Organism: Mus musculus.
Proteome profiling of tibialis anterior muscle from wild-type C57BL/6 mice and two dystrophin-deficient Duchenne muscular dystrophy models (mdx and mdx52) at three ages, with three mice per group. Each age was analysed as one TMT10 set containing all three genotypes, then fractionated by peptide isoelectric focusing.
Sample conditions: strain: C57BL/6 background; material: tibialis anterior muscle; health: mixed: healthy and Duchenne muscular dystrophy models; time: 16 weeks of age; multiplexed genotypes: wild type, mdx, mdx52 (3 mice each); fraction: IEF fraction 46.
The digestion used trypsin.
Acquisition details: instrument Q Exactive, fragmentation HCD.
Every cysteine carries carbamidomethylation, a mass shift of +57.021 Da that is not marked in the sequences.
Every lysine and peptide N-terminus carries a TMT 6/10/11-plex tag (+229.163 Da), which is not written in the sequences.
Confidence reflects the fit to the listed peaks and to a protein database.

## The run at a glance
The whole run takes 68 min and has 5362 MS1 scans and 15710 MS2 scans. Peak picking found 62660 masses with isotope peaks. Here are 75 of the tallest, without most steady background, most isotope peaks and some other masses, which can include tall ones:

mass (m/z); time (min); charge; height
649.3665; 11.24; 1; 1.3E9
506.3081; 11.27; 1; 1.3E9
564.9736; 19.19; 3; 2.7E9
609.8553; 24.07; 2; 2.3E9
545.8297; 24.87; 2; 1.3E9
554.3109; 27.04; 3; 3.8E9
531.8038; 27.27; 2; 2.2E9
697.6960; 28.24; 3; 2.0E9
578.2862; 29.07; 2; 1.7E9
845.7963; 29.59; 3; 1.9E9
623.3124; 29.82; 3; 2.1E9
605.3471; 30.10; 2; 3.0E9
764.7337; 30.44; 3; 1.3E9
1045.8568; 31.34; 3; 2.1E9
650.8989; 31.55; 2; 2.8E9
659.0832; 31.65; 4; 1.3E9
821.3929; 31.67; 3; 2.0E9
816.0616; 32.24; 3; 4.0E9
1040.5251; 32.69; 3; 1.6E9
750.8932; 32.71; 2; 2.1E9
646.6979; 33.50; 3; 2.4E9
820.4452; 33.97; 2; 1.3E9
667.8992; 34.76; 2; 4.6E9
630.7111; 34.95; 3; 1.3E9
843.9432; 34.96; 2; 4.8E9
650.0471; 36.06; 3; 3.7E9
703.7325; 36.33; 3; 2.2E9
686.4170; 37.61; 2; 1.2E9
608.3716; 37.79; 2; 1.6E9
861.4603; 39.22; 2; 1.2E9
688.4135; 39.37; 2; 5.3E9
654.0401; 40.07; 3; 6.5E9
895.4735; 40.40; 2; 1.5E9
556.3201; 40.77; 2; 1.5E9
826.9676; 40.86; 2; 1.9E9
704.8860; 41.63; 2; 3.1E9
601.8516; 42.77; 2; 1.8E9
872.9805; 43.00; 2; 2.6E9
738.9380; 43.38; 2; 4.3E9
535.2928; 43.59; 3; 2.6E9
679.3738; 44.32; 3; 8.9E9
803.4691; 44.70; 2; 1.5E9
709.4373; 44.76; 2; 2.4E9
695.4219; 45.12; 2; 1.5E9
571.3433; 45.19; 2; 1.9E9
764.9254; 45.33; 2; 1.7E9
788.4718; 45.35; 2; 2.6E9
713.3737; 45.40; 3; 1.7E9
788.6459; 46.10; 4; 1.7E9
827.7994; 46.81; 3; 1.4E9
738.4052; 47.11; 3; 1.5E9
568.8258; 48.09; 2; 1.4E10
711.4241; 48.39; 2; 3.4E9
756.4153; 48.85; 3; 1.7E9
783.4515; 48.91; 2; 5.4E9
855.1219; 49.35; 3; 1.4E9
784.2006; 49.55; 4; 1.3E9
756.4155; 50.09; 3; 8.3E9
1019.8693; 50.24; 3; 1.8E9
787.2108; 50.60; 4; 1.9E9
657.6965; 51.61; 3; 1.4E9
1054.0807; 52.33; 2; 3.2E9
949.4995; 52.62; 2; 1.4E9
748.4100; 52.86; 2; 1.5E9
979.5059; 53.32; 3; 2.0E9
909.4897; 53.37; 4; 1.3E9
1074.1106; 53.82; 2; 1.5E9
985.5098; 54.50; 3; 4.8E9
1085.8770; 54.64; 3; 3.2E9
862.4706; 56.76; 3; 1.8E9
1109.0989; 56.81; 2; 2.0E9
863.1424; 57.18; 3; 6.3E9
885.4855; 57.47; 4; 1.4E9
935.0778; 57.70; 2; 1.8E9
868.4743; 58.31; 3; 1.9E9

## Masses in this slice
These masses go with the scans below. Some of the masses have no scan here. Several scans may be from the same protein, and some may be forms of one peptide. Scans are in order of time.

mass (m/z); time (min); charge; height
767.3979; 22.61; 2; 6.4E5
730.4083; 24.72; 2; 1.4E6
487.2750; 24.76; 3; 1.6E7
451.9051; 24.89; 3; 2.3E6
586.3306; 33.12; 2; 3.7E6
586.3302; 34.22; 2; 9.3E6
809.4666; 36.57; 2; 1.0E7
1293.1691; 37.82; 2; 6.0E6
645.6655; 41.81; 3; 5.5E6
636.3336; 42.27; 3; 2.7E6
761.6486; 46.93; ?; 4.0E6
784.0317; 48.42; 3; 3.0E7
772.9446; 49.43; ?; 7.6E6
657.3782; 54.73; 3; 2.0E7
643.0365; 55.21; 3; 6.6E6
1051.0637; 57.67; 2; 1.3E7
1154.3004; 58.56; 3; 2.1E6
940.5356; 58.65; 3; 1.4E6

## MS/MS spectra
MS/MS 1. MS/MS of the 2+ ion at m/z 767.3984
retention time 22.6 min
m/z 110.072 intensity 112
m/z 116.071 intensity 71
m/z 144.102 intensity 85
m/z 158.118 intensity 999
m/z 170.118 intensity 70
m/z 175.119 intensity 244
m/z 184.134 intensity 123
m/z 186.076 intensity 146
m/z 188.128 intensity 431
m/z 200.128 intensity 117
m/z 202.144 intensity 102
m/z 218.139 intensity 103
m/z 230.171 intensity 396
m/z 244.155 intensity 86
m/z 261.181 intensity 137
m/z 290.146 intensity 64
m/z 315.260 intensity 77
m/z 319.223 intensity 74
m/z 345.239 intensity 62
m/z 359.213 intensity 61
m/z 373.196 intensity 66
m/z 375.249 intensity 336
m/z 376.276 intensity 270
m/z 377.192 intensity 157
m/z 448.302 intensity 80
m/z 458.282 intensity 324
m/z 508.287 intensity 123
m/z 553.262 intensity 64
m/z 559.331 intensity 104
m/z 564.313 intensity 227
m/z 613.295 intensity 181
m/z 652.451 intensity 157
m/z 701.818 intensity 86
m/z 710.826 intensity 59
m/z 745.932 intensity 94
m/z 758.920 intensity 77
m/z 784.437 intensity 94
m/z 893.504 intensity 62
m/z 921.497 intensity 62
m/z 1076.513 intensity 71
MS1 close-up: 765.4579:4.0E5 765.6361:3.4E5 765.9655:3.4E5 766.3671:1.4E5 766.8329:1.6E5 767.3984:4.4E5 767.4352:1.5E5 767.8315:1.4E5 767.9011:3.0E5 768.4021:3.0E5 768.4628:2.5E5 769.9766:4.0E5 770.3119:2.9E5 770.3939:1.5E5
Sequences that fit:
1. LN[Deamidated]TPQHPPEDR (98%)
Labelled peaks:
m/z 110.072: Imm-H
m/z 175.119: y1
m/z 230.171: whole tag
m/z 290.146: y2
m/z 315.260: a1
m/z 458.282: b2
m/z 559.331: b3
m/z 613.295: y5
m/z 784.437: b5
m/z 893.504: a6
m/z 921.497: b6
m/z 1076.513: y9

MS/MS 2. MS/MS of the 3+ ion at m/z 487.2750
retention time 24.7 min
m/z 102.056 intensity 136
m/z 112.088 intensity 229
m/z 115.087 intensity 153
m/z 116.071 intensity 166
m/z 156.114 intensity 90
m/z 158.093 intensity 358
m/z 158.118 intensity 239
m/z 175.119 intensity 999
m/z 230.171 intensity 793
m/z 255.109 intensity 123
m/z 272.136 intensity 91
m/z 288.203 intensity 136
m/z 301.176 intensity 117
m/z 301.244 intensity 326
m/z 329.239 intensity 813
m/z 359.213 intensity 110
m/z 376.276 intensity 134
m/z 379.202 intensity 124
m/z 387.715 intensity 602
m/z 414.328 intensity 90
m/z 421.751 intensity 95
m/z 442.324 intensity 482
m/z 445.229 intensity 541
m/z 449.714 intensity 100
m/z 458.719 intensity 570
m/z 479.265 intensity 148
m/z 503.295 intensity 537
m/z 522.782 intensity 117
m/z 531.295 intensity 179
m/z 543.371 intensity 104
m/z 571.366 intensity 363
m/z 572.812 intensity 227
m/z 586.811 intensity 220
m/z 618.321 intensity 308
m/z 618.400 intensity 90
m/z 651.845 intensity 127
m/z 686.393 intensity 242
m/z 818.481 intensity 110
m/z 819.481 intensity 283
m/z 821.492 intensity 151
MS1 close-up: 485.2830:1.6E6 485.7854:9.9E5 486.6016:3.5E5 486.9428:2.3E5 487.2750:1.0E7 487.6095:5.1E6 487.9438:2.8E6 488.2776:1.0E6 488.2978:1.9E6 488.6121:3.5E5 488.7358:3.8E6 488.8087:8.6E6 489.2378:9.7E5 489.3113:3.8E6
Sequences that fit:
1. VIEDRDSQLR (99%)
Labelled peaks:
m/z 102.056: Imm-E
m/z 112.088: Imm-R-NH3
m/z 158.093: y1-NH3
m/z 175.119: y1
m/z 230.171: whole tag
m/z 272.136: internal-DR
m/z 288.203: y2
m/z 301.244: a1
m/z 329.239: b1
m/z 379.202: y6-NH3²⁺
m/z 387.715: y6²⁺
m/z 414.328: a2
m/z 421.751: b5²⁺
m/z 442.324: b2
m/z 445.229: y7²⁺
m/z 479.265: b6²⁺
m/z 503.295: y4
m/z 522.782: b7²⁺
m/z 543.371: a3
m/z 571.366: b3
m/z 586.811: b8²⁺
m/z 618.321: y5
m/z 686.393: b4

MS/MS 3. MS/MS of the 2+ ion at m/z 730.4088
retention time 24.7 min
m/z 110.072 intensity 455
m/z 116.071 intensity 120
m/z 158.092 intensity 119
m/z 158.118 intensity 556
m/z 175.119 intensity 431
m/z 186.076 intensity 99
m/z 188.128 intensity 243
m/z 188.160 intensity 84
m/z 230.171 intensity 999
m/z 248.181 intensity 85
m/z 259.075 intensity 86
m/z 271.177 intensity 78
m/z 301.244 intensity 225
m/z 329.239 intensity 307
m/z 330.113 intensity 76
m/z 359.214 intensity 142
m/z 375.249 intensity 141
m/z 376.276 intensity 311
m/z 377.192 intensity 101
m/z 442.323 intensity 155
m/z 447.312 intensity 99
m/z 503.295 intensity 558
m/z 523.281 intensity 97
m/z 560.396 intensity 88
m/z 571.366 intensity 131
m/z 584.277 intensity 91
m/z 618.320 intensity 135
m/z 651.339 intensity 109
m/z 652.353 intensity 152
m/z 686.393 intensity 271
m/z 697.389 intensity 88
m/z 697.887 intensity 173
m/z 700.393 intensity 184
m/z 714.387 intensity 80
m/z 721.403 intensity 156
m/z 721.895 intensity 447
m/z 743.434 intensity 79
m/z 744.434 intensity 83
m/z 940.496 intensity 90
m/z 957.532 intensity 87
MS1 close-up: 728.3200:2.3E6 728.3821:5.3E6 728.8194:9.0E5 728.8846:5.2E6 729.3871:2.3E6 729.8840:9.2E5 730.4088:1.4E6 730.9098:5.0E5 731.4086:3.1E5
Same neutral mass as scan 2, in a different charge state and at about the same time. Shared peaks include that scan's b1, b2, b3, b4, y1, y4 and y5.
Sequences that fit:
1. VIEDRDSQLR (99%)
Labelled peaks:
m/z 158.092: y1-NH3
m/z 175.119: y1
m/z 230.171: whole tag
m/z 271.177: y2-NH3
m/z 301.244: a1
m/z 329.239: b1
m/z 442.323: b2
m/z 503.295: y4
m/z 571.366: b3
m/z 618.320: y5
m/z 686.393: b4
m/z 721.403: parent-H2O²⁺
m/z 721.895: parent-NH3²⁺
m/z 940.496: b6-NH3

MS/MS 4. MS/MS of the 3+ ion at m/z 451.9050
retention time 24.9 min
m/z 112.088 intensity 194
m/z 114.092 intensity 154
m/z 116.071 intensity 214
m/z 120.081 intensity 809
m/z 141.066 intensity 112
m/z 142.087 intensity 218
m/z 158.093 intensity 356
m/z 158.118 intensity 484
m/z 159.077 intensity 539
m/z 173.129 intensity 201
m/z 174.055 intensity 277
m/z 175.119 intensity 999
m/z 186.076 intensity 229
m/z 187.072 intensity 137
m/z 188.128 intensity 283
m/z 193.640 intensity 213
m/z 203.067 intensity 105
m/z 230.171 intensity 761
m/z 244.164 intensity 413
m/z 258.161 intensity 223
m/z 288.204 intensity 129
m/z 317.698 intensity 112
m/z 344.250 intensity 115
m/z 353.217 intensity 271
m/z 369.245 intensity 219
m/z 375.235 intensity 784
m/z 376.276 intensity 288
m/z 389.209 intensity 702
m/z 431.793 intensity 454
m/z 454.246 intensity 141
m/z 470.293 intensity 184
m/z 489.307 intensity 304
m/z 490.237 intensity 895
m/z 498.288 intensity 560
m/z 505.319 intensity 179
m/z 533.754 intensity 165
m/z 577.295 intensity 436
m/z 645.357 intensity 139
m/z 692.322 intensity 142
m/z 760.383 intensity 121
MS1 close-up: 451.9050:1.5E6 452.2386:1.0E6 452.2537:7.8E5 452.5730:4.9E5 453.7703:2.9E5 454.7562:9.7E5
Sequences that fit:
1. REFDSDSLR (99%)
Labelled peaks:
m/z 112.088: Imm-R-NH3
m/z 120.081: Imm-F
m/z 158.093: y1-NH3
m/z 175.119: y1
m/z 193.640: b1²⁺
m/z 203.067: internal-DS
m/z 230.171: whole tag
m/z 258.161: b2²⁺
m/z 288.204: y2
m/z 375.235: y3
m/z 389.209: b4²⁺
m/z 490.237: b6²⁺
m/z 498.288: b2-NH3
m/z 533.754: b7²⁺
m/z 577.295: y5
m/z 645.357: b3-NH3
m/z 692.322: y6
m/z 760.383: b4-NH3

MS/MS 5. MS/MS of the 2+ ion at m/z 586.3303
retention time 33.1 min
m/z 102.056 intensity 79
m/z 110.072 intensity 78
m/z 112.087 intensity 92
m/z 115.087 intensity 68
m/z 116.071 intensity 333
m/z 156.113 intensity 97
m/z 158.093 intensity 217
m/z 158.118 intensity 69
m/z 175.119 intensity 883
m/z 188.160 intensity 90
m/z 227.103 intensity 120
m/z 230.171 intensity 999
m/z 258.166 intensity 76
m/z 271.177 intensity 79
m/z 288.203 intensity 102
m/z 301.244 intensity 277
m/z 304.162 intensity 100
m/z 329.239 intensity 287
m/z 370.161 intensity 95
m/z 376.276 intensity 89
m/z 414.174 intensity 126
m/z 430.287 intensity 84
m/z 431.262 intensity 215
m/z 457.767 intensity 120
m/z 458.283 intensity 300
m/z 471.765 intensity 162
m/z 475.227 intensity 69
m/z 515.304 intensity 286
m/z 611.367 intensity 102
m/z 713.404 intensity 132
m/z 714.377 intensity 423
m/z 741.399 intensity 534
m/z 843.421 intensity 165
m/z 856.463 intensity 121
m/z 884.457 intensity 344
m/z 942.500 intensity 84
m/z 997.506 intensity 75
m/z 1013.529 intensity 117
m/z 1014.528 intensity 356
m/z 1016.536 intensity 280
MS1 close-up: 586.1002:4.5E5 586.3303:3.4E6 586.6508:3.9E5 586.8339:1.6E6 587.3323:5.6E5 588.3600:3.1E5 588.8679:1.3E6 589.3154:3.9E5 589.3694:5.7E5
Sequences that fit:
1. VEGPEE[Methyl]IR (90%)
Labelled peaks:
m/z 102.056: Imm-E
m/z 112.087: Imm-R-NH3
m/z 158.093: y1-NH3
m/z 175.119: y1
m/z 227.103: internal-PE
m/z 230.171: whole tag
m/z 271.177: y2-NH3
m/z 288.203: y2
m/z 301.244: a1
m/z 329.239: b1
m/z 370.161: internal-PEE[Methyl]
m/z 430.287: a2
m/z 431.262: y3
m/z 458.283: b2
m/z 515.304: b3
m/z 713.404: a5
m/z 714.377: y6
m/z 741.399: b5
m/z 843.421: y7
m/z 856.463: a6
m/z 884.457: b6

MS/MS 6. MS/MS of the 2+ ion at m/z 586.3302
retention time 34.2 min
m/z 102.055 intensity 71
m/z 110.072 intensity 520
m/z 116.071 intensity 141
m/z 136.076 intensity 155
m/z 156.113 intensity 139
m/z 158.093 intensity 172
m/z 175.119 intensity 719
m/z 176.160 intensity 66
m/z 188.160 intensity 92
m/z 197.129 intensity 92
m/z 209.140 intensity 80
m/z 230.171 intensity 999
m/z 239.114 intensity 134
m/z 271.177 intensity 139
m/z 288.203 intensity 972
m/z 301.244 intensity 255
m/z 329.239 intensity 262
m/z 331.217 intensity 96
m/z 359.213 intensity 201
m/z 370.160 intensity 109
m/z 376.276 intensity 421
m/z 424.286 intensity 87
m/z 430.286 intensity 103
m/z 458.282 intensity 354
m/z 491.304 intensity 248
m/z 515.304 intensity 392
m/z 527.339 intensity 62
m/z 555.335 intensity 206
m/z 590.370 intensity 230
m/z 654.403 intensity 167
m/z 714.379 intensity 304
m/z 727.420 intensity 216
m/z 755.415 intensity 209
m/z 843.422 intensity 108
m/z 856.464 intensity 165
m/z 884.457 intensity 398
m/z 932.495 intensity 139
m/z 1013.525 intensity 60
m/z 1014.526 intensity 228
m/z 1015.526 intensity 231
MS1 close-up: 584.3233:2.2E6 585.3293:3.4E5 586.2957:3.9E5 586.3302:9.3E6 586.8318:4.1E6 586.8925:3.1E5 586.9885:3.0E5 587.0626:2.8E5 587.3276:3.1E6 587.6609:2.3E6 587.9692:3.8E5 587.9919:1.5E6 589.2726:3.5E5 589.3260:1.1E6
Same precursor as scan 5. A modification may sit on another residue here, which would move the fragments between the two sites. Shared peaks include scan 5's b1, b2, b3, b6, y1, y2, y6 and y7.
Sequences that fit:
1. VEGPE[Methyl]EIR (85%)
Labelled peaks:
m/z 102.055: Imm-E
m/z 158.093: y1-NH3
m/z 175.119: y1
m/z 230.171: whole tag
m/z 271.177: y2-NH3
m/z 288.203: y2
m/z 301.244: a1
m/z 329.239: b1
m/z 370.160: internal-PE[Methyl]E
m/z 430.286: a2
m/z 458.282: b2
m/z 515.304: b3
m/z 714.379: y6
m/z 727.420: a5
m/z 755.415: b5
m/z 843.422: y7
m/z 856.464: a6
m/z 884.457: b6

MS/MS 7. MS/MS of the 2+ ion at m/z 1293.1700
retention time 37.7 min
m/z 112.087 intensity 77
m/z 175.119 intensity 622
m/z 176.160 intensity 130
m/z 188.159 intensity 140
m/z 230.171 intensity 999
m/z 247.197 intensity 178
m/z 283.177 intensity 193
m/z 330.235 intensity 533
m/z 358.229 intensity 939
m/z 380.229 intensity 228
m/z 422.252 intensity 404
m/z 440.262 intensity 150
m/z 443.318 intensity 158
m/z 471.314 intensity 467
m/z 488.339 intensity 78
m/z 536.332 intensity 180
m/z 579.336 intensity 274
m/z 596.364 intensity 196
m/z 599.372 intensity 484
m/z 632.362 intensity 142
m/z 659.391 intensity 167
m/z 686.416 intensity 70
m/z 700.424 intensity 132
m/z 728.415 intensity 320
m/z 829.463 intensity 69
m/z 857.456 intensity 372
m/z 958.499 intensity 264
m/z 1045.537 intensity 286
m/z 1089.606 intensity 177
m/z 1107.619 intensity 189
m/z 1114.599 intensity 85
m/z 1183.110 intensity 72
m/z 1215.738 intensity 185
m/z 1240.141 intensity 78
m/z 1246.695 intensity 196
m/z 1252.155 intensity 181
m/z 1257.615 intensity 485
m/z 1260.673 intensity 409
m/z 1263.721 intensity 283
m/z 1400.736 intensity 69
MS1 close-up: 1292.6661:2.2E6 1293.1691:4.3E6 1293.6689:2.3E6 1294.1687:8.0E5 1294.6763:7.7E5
Sequences that fit:
1. QLQEETSPDGIM[Oxidation]TEALPPARR picked at isotope +1 (98%)
Labelled peaks:
m/z 112.087: Imm-R-NH3
m/z 175.119: y1
m/z 230.171: whole tag
m/z 330.235: a1
m/z 358.229: b1
m/z 422.252: internal-PPAR
m/z 443.318: a2
m/z 471.314: b2
m/z 579.336: y5-NH3
m/z 596.364: y5
m/z 599.372: b3
m/z 700.424: a4
m/z 728.415: b4
m/z 829.463: a5
m/z 857.456: b5
m/z 958.499: b6
m/z 1045.537: b7
m/z 1257.615: b9
m/z 1260.673: parent-CH4SO²⁺
m/z 1263.721: y12-CH4SO

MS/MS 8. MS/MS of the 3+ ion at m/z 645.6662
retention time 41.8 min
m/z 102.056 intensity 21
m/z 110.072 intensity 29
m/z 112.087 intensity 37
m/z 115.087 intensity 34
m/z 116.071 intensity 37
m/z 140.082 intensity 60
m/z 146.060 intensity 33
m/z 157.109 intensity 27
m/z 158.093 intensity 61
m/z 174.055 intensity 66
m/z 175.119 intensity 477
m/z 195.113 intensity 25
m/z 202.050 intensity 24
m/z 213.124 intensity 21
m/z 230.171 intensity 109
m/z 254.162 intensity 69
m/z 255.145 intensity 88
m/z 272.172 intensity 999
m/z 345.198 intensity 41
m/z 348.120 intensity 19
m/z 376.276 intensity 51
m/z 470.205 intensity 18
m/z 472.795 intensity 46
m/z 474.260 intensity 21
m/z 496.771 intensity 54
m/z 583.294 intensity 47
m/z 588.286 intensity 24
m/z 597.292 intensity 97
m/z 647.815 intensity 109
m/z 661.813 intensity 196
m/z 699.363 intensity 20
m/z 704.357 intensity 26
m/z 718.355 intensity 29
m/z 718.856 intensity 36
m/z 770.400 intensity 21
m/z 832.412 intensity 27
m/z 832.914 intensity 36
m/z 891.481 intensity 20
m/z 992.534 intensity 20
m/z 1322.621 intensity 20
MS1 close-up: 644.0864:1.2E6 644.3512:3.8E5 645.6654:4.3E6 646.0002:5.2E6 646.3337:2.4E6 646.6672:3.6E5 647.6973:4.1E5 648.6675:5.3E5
Sequences that fit:
1. DRGSAASTW[Dioxidation]ELLDPR (40%)
Labelled peaks:
m/z 102.056: Imm-E
m/z 112.087: Imm-R-NH3
m/z 157.109: y1-H2O
m/z 158.093: y1-NH3
m/z 175.119: y1
m/z 230.171: whole tag
m/z 254.162: y2-H2O
m/z 255.145: y2-NH3
m/z 272.172: y2
m/z 345.198: b1
m/z 348.120: internal-W[Dioxidation]E
m/z 588.286: b9-H2O²⁺
m/z 597.292: b9²⁺
m/z 661.813: b10²⁺
m/z 699.363: b5-NH3
m/z 718.355: b11²⁺
m/z 718.856: b11²⁺+i
m/z 770.400: b6-NH3
m/z 832.412: b13²⁺
m/z 832.914: b13²⁺+i
m/z 1322.621: b10

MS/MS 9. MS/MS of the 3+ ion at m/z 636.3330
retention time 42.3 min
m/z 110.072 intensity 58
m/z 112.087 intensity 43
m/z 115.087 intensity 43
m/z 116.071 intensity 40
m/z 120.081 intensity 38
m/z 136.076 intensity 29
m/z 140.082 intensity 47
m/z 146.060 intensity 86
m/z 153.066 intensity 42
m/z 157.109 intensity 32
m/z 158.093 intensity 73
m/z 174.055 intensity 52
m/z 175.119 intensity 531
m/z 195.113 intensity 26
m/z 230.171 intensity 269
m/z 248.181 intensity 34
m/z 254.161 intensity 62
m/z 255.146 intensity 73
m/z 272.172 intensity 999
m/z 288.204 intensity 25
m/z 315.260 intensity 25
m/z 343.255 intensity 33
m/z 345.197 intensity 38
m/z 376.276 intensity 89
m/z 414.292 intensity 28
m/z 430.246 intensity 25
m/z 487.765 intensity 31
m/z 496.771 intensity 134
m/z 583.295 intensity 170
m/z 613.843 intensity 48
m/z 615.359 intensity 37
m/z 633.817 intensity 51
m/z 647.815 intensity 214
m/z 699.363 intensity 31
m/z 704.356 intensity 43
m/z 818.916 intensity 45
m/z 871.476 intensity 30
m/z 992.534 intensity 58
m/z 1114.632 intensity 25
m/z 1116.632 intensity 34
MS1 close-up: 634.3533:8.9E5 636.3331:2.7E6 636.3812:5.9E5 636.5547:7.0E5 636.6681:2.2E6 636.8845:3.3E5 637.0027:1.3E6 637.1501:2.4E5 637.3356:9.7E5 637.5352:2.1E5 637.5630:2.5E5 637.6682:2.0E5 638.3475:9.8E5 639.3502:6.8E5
Sequences that fit:
1. DRGSAASTW[Trp->Kynurenin]ELLDPR (35%)
Labelled peaks:
m/z 112.087: Imm-R-NH3
m/z 157.109: y1-H2O
m/z 158.093: y1-NH3
m/z 175.119: y1
m/z 230.171: whole tag
m/z 254.161: y2-H2O
m/z 255.146: y2-NH3
m/z 272.172: y2
m/z 345.197: b1
m/z 583.295: b9²⁺
m/z 647.815: b10²⁺
m/z 699.363: b5-NH3
m/z 704.356: b11²⁺

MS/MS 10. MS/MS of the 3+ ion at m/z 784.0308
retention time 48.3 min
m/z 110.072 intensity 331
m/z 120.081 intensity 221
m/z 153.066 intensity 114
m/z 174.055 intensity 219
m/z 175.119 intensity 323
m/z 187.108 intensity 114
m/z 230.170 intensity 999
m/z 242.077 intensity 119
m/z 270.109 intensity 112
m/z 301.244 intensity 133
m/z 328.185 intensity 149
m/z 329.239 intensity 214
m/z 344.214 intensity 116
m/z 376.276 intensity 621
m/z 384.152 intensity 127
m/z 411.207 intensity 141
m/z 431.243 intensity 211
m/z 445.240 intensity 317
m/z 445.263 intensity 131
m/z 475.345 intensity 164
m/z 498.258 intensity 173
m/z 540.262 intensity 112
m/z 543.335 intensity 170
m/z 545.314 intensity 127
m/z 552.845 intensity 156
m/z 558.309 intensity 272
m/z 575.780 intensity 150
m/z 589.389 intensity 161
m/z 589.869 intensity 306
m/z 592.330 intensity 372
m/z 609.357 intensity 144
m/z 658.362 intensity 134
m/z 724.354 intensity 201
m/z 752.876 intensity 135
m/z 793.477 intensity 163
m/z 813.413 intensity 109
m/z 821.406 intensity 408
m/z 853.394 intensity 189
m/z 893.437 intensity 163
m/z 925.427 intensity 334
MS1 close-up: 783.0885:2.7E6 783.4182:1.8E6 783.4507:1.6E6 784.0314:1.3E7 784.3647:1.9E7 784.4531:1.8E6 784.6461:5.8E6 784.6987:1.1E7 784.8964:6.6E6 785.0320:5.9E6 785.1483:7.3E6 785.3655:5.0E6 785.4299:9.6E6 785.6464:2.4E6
Sequences that fit:
1. NTFW[Dioxidation]DVDGSM[Oxidation]VPPEWHR (80%)
Labelled peaks:
m/z 110.072: Imm-H
m/z 120.081: Imm-F
m/z 175.119: y1
m/z 230.170: whole tag
m/z 344.214: b1
m/z 411.207: y6²⁺
m/z 445.263: b2
m/z 498.258: y3
m/z 592.330: b3
m/z 724.354: y5
m/z 821.406: y6
m/z 925.427: b5

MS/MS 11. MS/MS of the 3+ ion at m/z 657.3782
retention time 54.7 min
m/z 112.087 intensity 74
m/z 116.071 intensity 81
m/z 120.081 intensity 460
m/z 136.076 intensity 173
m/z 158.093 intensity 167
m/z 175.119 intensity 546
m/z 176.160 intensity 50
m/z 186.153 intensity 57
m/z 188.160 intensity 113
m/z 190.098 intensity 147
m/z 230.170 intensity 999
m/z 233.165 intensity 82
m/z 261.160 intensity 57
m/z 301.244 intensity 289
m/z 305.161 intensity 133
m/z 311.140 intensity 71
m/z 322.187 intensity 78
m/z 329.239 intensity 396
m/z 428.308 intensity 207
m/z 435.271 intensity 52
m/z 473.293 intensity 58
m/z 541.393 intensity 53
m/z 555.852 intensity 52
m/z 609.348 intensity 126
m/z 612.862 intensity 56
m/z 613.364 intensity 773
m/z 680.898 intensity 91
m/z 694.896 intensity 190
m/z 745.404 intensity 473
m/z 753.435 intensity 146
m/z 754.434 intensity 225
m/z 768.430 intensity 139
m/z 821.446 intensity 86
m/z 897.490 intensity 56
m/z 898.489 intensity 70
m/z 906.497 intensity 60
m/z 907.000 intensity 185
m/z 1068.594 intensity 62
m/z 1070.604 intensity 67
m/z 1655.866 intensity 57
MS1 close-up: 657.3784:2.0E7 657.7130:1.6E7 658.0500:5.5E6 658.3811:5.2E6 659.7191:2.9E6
Sequences that fit:
1. VVLD[Dehydrated]DKDYFLFR (45%)
2. VVLDD[Dehydrated]KDYFLFR (45%)
Labelled peaks (best match):
m/z 112.087: Imm-R-NH3
m/z 120.081: Imm-F
m/z 136.076: Imm-Y
m/z 158.093: y1-NH3
m/z 175.119: y1
m/z 230.170: whole tag
m/z 233.165: internal-FL-CO
m/z 261.160: internal-FL
m/z 301.244: a1
m/z 305.161: y2-NH3
m/z 311.140: internal-YF
m/z 322.187: y2
m/z 329.239: b1
m/z 428.308: b2
m/z 435.271: y3
m/z 473.293: internal-DK
m/z 541.393: b3
m/z 555.852: b6²⁺
m/z 609.348: y7²⁺
m/z 613.364: b7²⁺
m/z 694.896: b8²⁺
m/z 745.404: y5
m/z 753.435: b5
m/z 768.430: b9²⁺
m/z 821.446: y11²⁺

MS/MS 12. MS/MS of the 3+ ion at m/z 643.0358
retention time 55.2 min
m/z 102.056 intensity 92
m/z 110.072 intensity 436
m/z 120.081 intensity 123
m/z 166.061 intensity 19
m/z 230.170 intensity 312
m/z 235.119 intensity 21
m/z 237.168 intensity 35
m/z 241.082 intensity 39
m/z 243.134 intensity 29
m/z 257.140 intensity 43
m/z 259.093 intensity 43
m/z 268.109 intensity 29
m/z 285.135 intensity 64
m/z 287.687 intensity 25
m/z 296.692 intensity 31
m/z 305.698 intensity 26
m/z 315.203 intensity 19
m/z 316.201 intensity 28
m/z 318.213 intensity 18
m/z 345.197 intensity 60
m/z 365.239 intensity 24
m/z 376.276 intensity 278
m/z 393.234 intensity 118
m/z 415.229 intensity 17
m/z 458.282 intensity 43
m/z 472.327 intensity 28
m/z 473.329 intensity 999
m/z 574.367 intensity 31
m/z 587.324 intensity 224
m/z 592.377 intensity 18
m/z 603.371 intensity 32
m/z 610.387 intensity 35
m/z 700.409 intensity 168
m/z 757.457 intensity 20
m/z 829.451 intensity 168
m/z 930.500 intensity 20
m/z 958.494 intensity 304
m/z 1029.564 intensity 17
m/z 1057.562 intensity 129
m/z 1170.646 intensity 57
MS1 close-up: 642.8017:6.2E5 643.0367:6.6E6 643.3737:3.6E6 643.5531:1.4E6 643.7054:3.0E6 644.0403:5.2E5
Sequences that fit:
1. DLEIEEVLFHPK (99%)
Labelled peaks:
m/z 102.056: Imm-E
m/z 110.072: Imm-H
m/z 120.081: Imm-F
m/z 230.170: whole tag
m/z 235.119: internal-HP
m/z 237.168: y2²⁺
m/z 241.082: internal-EE-H2O
m/z 243.134: internal-LE
m/z 257.140: internal-FH-CO
m/z 259.093: internal-EE
m/z 285.135: internal-FH
m/z 305.698: y3²⁺
m/z 345.197: b1
m/z 376.276: y1
m/z 458.282: b2
m/z 473.329: y2
m/z 587.324: b3
m/z 592.377: y3-H2O
m/z 610.387: y3
m/z 700.409: b4
m/z 757.457: y4
m/z 829.451: b5
m/z 930.500: a6
m/z 958.494: b6
m/z 1029.564: a7
m/z 1057.562: b7
m/z 1170.646: b8

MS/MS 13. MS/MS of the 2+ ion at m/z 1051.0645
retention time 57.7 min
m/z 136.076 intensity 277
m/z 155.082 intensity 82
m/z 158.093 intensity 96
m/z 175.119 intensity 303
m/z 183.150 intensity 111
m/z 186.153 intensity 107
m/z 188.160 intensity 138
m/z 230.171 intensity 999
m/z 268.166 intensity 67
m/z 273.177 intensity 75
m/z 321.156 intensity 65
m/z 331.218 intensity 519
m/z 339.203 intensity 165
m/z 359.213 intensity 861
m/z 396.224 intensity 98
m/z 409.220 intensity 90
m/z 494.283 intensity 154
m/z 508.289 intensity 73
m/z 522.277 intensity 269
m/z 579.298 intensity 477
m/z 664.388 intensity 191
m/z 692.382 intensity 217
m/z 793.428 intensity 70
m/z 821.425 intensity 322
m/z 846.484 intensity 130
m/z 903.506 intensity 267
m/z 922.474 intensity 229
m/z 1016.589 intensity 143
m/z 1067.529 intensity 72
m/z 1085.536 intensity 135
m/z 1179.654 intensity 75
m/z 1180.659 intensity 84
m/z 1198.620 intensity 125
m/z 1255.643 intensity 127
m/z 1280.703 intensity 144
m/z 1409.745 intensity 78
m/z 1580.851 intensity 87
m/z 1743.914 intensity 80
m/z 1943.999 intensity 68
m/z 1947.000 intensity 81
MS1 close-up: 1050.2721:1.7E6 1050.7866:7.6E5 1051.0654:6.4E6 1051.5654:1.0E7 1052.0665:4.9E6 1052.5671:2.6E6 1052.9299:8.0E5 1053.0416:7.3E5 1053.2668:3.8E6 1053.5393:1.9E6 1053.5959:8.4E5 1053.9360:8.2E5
Sequences that fit:
1. EYGLETYLGPLQVAYR (99%)
Labelled peaks:
m/z 136.076: Imm-Y
m/z 155.082: internal-GP
m/z 158.093: y1-NH3
m/z 175.119: y1
m/z 230.171: whole tag
m/z 268.166: internal-LGP
m/z 321.156: y2-NH3
m/z 331.218: a1
m/z 339.203: internal-PLQ
m/z 359.213: b1
m/z 396.224: internal-GPLQ
m/z 409.220: y3
m/z 494.283: a2
m/z 508.289: y4
m/z 522.277: b2
m/z 579.298: b3
m/z 664.388: a4
m/z 692.382: b4
m/z 793.428: a5
m/z 821.425: b5
m/z 846.484: y7
m/z 903.506: y8
m/z 922.474: b6
m/z 1016.589: y9
m/z 1067.529: b7-H2O
m/z 1085.536: b7
m/z 1179.654: y10
m/z 1180.659: y10+i
m/z 1198.620: b8
m/z 1255.643: b9
m/z 1280.703: y11
m/z 1409.745: y12

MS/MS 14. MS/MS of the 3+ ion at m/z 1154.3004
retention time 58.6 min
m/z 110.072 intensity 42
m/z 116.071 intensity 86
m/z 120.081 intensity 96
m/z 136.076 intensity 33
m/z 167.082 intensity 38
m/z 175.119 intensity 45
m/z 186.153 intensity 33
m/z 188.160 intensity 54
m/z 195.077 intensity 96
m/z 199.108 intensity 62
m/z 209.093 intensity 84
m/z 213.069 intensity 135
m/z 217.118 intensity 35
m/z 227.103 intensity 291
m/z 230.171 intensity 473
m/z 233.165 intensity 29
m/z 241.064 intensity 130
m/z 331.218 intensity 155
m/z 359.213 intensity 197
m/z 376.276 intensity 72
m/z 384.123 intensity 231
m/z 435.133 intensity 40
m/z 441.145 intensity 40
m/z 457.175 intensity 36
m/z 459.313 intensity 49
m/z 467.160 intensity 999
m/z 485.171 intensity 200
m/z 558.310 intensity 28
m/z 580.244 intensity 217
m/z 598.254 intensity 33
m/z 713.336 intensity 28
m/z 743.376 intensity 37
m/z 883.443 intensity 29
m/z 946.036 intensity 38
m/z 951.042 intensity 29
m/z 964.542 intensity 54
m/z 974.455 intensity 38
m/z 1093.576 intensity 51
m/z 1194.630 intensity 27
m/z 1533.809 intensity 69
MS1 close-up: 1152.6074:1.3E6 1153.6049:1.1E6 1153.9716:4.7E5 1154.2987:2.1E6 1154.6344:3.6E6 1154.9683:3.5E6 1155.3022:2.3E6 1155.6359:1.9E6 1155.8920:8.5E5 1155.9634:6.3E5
Sequences that fit:
1. EPTGESSGLQLLEKPELTPLGIFYNNR (90%)
Labelled peaks:
m/z 120.081: Imm-F
m/z 136.076: Imm-Y
m/z 175.119: y1
m/z 230.171: whole tag
m/z 331.218: a1
m/z 359.213: b1
m/z 713.336: y5
m/z 743.376: b5
m/z 883.443: y7
m/z 946.036: y14²⁺
m/z 964.542: b14²⁺
m/z 974.455: b8
m/z 1093.576: y9
m/z 1194.630: y10
m/z 1533.809: y13

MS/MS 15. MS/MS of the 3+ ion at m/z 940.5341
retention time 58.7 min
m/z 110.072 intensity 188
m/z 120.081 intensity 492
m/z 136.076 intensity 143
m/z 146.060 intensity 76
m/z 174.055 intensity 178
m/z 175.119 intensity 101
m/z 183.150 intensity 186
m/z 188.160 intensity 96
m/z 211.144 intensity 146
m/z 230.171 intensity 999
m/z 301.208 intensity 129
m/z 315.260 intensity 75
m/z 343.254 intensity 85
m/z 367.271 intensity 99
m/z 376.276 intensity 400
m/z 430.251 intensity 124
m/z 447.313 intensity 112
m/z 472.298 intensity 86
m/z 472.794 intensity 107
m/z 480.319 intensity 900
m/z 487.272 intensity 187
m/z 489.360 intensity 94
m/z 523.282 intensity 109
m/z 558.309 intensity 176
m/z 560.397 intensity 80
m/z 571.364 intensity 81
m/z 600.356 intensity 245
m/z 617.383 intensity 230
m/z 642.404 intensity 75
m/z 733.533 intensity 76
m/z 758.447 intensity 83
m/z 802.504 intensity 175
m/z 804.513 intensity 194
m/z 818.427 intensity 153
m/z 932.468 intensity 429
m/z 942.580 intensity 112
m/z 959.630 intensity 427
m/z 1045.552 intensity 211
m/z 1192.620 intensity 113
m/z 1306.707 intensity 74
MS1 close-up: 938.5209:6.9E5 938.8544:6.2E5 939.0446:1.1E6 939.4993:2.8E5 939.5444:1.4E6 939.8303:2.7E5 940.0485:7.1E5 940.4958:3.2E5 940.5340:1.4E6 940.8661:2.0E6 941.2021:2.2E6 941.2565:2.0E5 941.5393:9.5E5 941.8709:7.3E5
Sequences that fit:
1. AEGLW[Dioxidation]NLFLPLETDPEKK (90%)
Labelled peaks:
m/z 120.081: Imm-F
m/z 183.150: internal-LP-CO
m/z 211.144: internal-LP
m/z 230.171: whole tag
m/z 301.208: b1
m/z 367.271: y2²⁺
m/z 376.276: y1
m/z 430.251: b2
m/z 480.319: y4²⁺
m/z 487.272: b3
m/z 600.356: b4
m/z 733.533: y2
m/z 818.427: b5
m/z 932.468: b6
m/z 959.630: y4
m/z 1045.552: b7
m/z 1192.620: b8

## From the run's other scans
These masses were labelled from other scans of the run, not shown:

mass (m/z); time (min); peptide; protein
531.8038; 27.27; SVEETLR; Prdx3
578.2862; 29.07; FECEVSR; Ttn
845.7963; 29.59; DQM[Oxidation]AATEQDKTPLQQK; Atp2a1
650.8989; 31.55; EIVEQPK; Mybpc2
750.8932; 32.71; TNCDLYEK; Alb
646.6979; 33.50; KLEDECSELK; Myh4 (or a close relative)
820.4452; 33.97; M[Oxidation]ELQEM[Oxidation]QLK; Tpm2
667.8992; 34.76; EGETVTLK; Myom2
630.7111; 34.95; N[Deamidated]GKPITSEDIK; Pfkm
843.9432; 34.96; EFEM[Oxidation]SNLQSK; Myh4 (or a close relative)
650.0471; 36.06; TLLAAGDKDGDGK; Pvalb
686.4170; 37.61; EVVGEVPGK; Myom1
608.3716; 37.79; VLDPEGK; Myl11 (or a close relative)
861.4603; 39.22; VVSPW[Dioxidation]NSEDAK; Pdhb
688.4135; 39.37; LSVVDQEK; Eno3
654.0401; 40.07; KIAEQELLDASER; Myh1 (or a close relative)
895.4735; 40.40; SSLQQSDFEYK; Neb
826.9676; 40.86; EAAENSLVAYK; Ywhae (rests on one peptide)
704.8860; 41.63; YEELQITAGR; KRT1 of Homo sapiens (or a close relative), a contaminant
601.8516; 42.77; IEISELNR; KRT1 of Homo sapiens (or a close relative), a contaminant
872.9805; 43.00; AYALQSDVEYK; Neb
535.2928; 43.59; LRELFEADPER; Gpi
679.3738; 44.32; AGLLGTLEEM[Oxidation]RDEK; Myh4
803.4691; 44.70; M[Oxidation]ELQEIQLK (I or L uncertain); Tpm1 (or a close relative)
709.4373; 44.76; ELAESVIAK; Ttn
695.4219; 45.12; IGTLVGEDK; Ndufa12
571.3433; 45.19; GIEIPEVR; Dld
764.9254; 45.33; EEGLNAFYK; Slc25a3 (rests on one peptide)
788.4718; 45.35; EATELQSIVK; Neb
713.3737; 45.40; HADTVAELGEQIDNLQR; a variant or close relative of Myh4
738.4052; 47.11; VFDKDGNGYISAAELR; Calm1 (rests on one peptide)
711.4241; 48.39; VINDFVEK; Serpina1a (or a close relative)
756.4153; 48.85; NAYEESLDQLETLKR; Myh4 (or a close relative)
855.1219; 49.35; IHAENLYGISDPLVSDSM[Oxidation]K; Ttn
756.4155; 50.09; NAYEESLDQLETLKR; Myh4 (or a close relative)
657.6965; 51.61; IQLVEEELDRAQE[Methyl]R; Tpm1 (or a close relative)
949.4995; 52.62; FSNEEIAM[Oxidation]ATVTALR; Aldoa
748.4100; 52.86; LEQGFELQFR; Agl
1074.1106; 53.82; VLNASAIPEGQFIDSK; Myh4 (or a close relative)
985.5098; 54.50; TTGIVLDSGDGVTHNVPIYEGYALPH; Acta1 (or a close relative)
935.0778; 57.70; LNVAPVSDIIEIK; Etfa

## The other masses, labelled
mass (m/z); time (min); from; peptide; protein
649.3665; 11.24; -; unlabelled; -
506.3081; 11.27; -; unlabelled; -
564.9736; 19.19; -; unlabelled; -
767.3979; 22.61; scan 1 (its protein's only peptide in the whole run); LN[Deamidated]TPQHPPEDR; Jph1 (rests on one peptide)
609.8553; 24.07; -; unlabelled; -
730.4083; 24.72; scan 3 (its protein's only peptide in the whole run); VIEDRDSQLR; Nup93 (rests on one peptide)
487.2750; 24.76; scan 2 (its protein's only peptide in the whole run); VIEDRDSQLR; Nup93 (rests on one peptide)
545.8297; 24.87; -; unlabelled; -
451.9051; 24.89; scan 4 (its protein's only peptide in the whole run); REFDSDSLR; Ank3 (rests on one peptide)
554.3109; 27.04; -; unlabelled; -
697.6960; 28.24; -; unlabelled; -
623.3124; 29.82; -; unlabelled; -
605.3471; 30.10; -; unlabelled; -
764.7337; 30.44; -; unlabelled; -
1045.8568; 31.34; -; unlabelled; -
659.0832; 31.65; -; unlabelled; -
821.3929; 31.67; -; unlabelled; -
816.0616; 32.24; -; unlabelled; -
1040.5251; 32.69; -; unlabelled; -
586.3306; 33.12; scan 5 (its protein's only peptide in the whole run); VEGPEE[Methyl]IR; Clybl (rests on one peptide)
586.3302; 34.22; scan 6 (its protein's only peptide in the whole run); VEGPE[Methyl]EIR; Clybl (rests on one peptide)
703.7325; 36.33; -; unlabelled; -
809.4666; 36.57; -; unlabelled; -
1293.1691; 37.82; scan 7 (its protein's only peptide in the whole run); QLQEETSPDGIM[Oxidation]TEALPPARR picked at isotope +1; Ndufb9 (rests on one peptide)
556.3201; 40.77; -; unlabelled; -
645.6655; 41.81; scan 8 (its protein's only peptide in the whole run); DRGSAASTW[Dioxidation]ELLDPR (only a guess); Cars2, if the peptide is right (rests on one peptide)
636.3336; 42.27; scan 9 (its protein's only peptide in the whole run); DRGSAASTW[Trp->Kynurenin]ELLDPR (only a guess); Cars2, if the peptide is right (rests on one peptide)
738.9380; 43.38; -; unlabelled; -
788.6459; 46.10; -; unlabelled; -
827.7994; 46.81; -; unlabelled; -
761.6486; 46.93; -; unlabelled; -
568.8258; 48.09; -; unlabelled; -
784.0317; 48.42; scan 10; NTFW[Dioxidation]DVDGSM[Oxidation]VPPEWHR (uncertain); Ndufa12, if the peptide is right
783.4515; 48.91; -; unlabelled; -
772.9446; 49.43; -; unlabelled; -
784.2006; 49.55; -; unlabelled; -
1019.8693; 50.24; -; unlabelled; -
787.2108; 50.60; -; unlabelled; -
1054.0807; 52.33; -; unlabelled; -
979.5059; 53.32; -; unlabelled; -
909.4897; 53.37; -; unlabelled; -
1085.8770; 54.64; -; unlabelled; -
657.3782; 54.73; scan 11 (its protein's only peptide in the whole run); VVLD[Dehydrated]DKDYFLFR (site uncertain); Hspe1 (rests on one peptide)
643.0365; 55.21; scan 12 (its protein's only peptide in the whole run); DLEIEEVLFHPK; Cfb (rests on one peptide)
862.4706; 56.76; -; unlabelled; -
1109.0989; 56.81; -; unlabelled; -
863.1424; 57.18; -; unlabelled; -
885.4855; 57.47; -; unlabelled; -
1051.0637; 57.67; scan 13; EYGLETYLGPLQVAYR; Gfm2
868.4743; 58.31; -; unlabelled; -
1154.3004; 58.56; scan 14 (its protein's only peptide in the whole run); EPTGESSGLQLLEKPELTPLGIFYNNR; Cemip2 (rests on one peptide)
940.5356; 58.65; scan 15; AEGLW[Dioxidation]NLFLPLETDPEKK; Acad12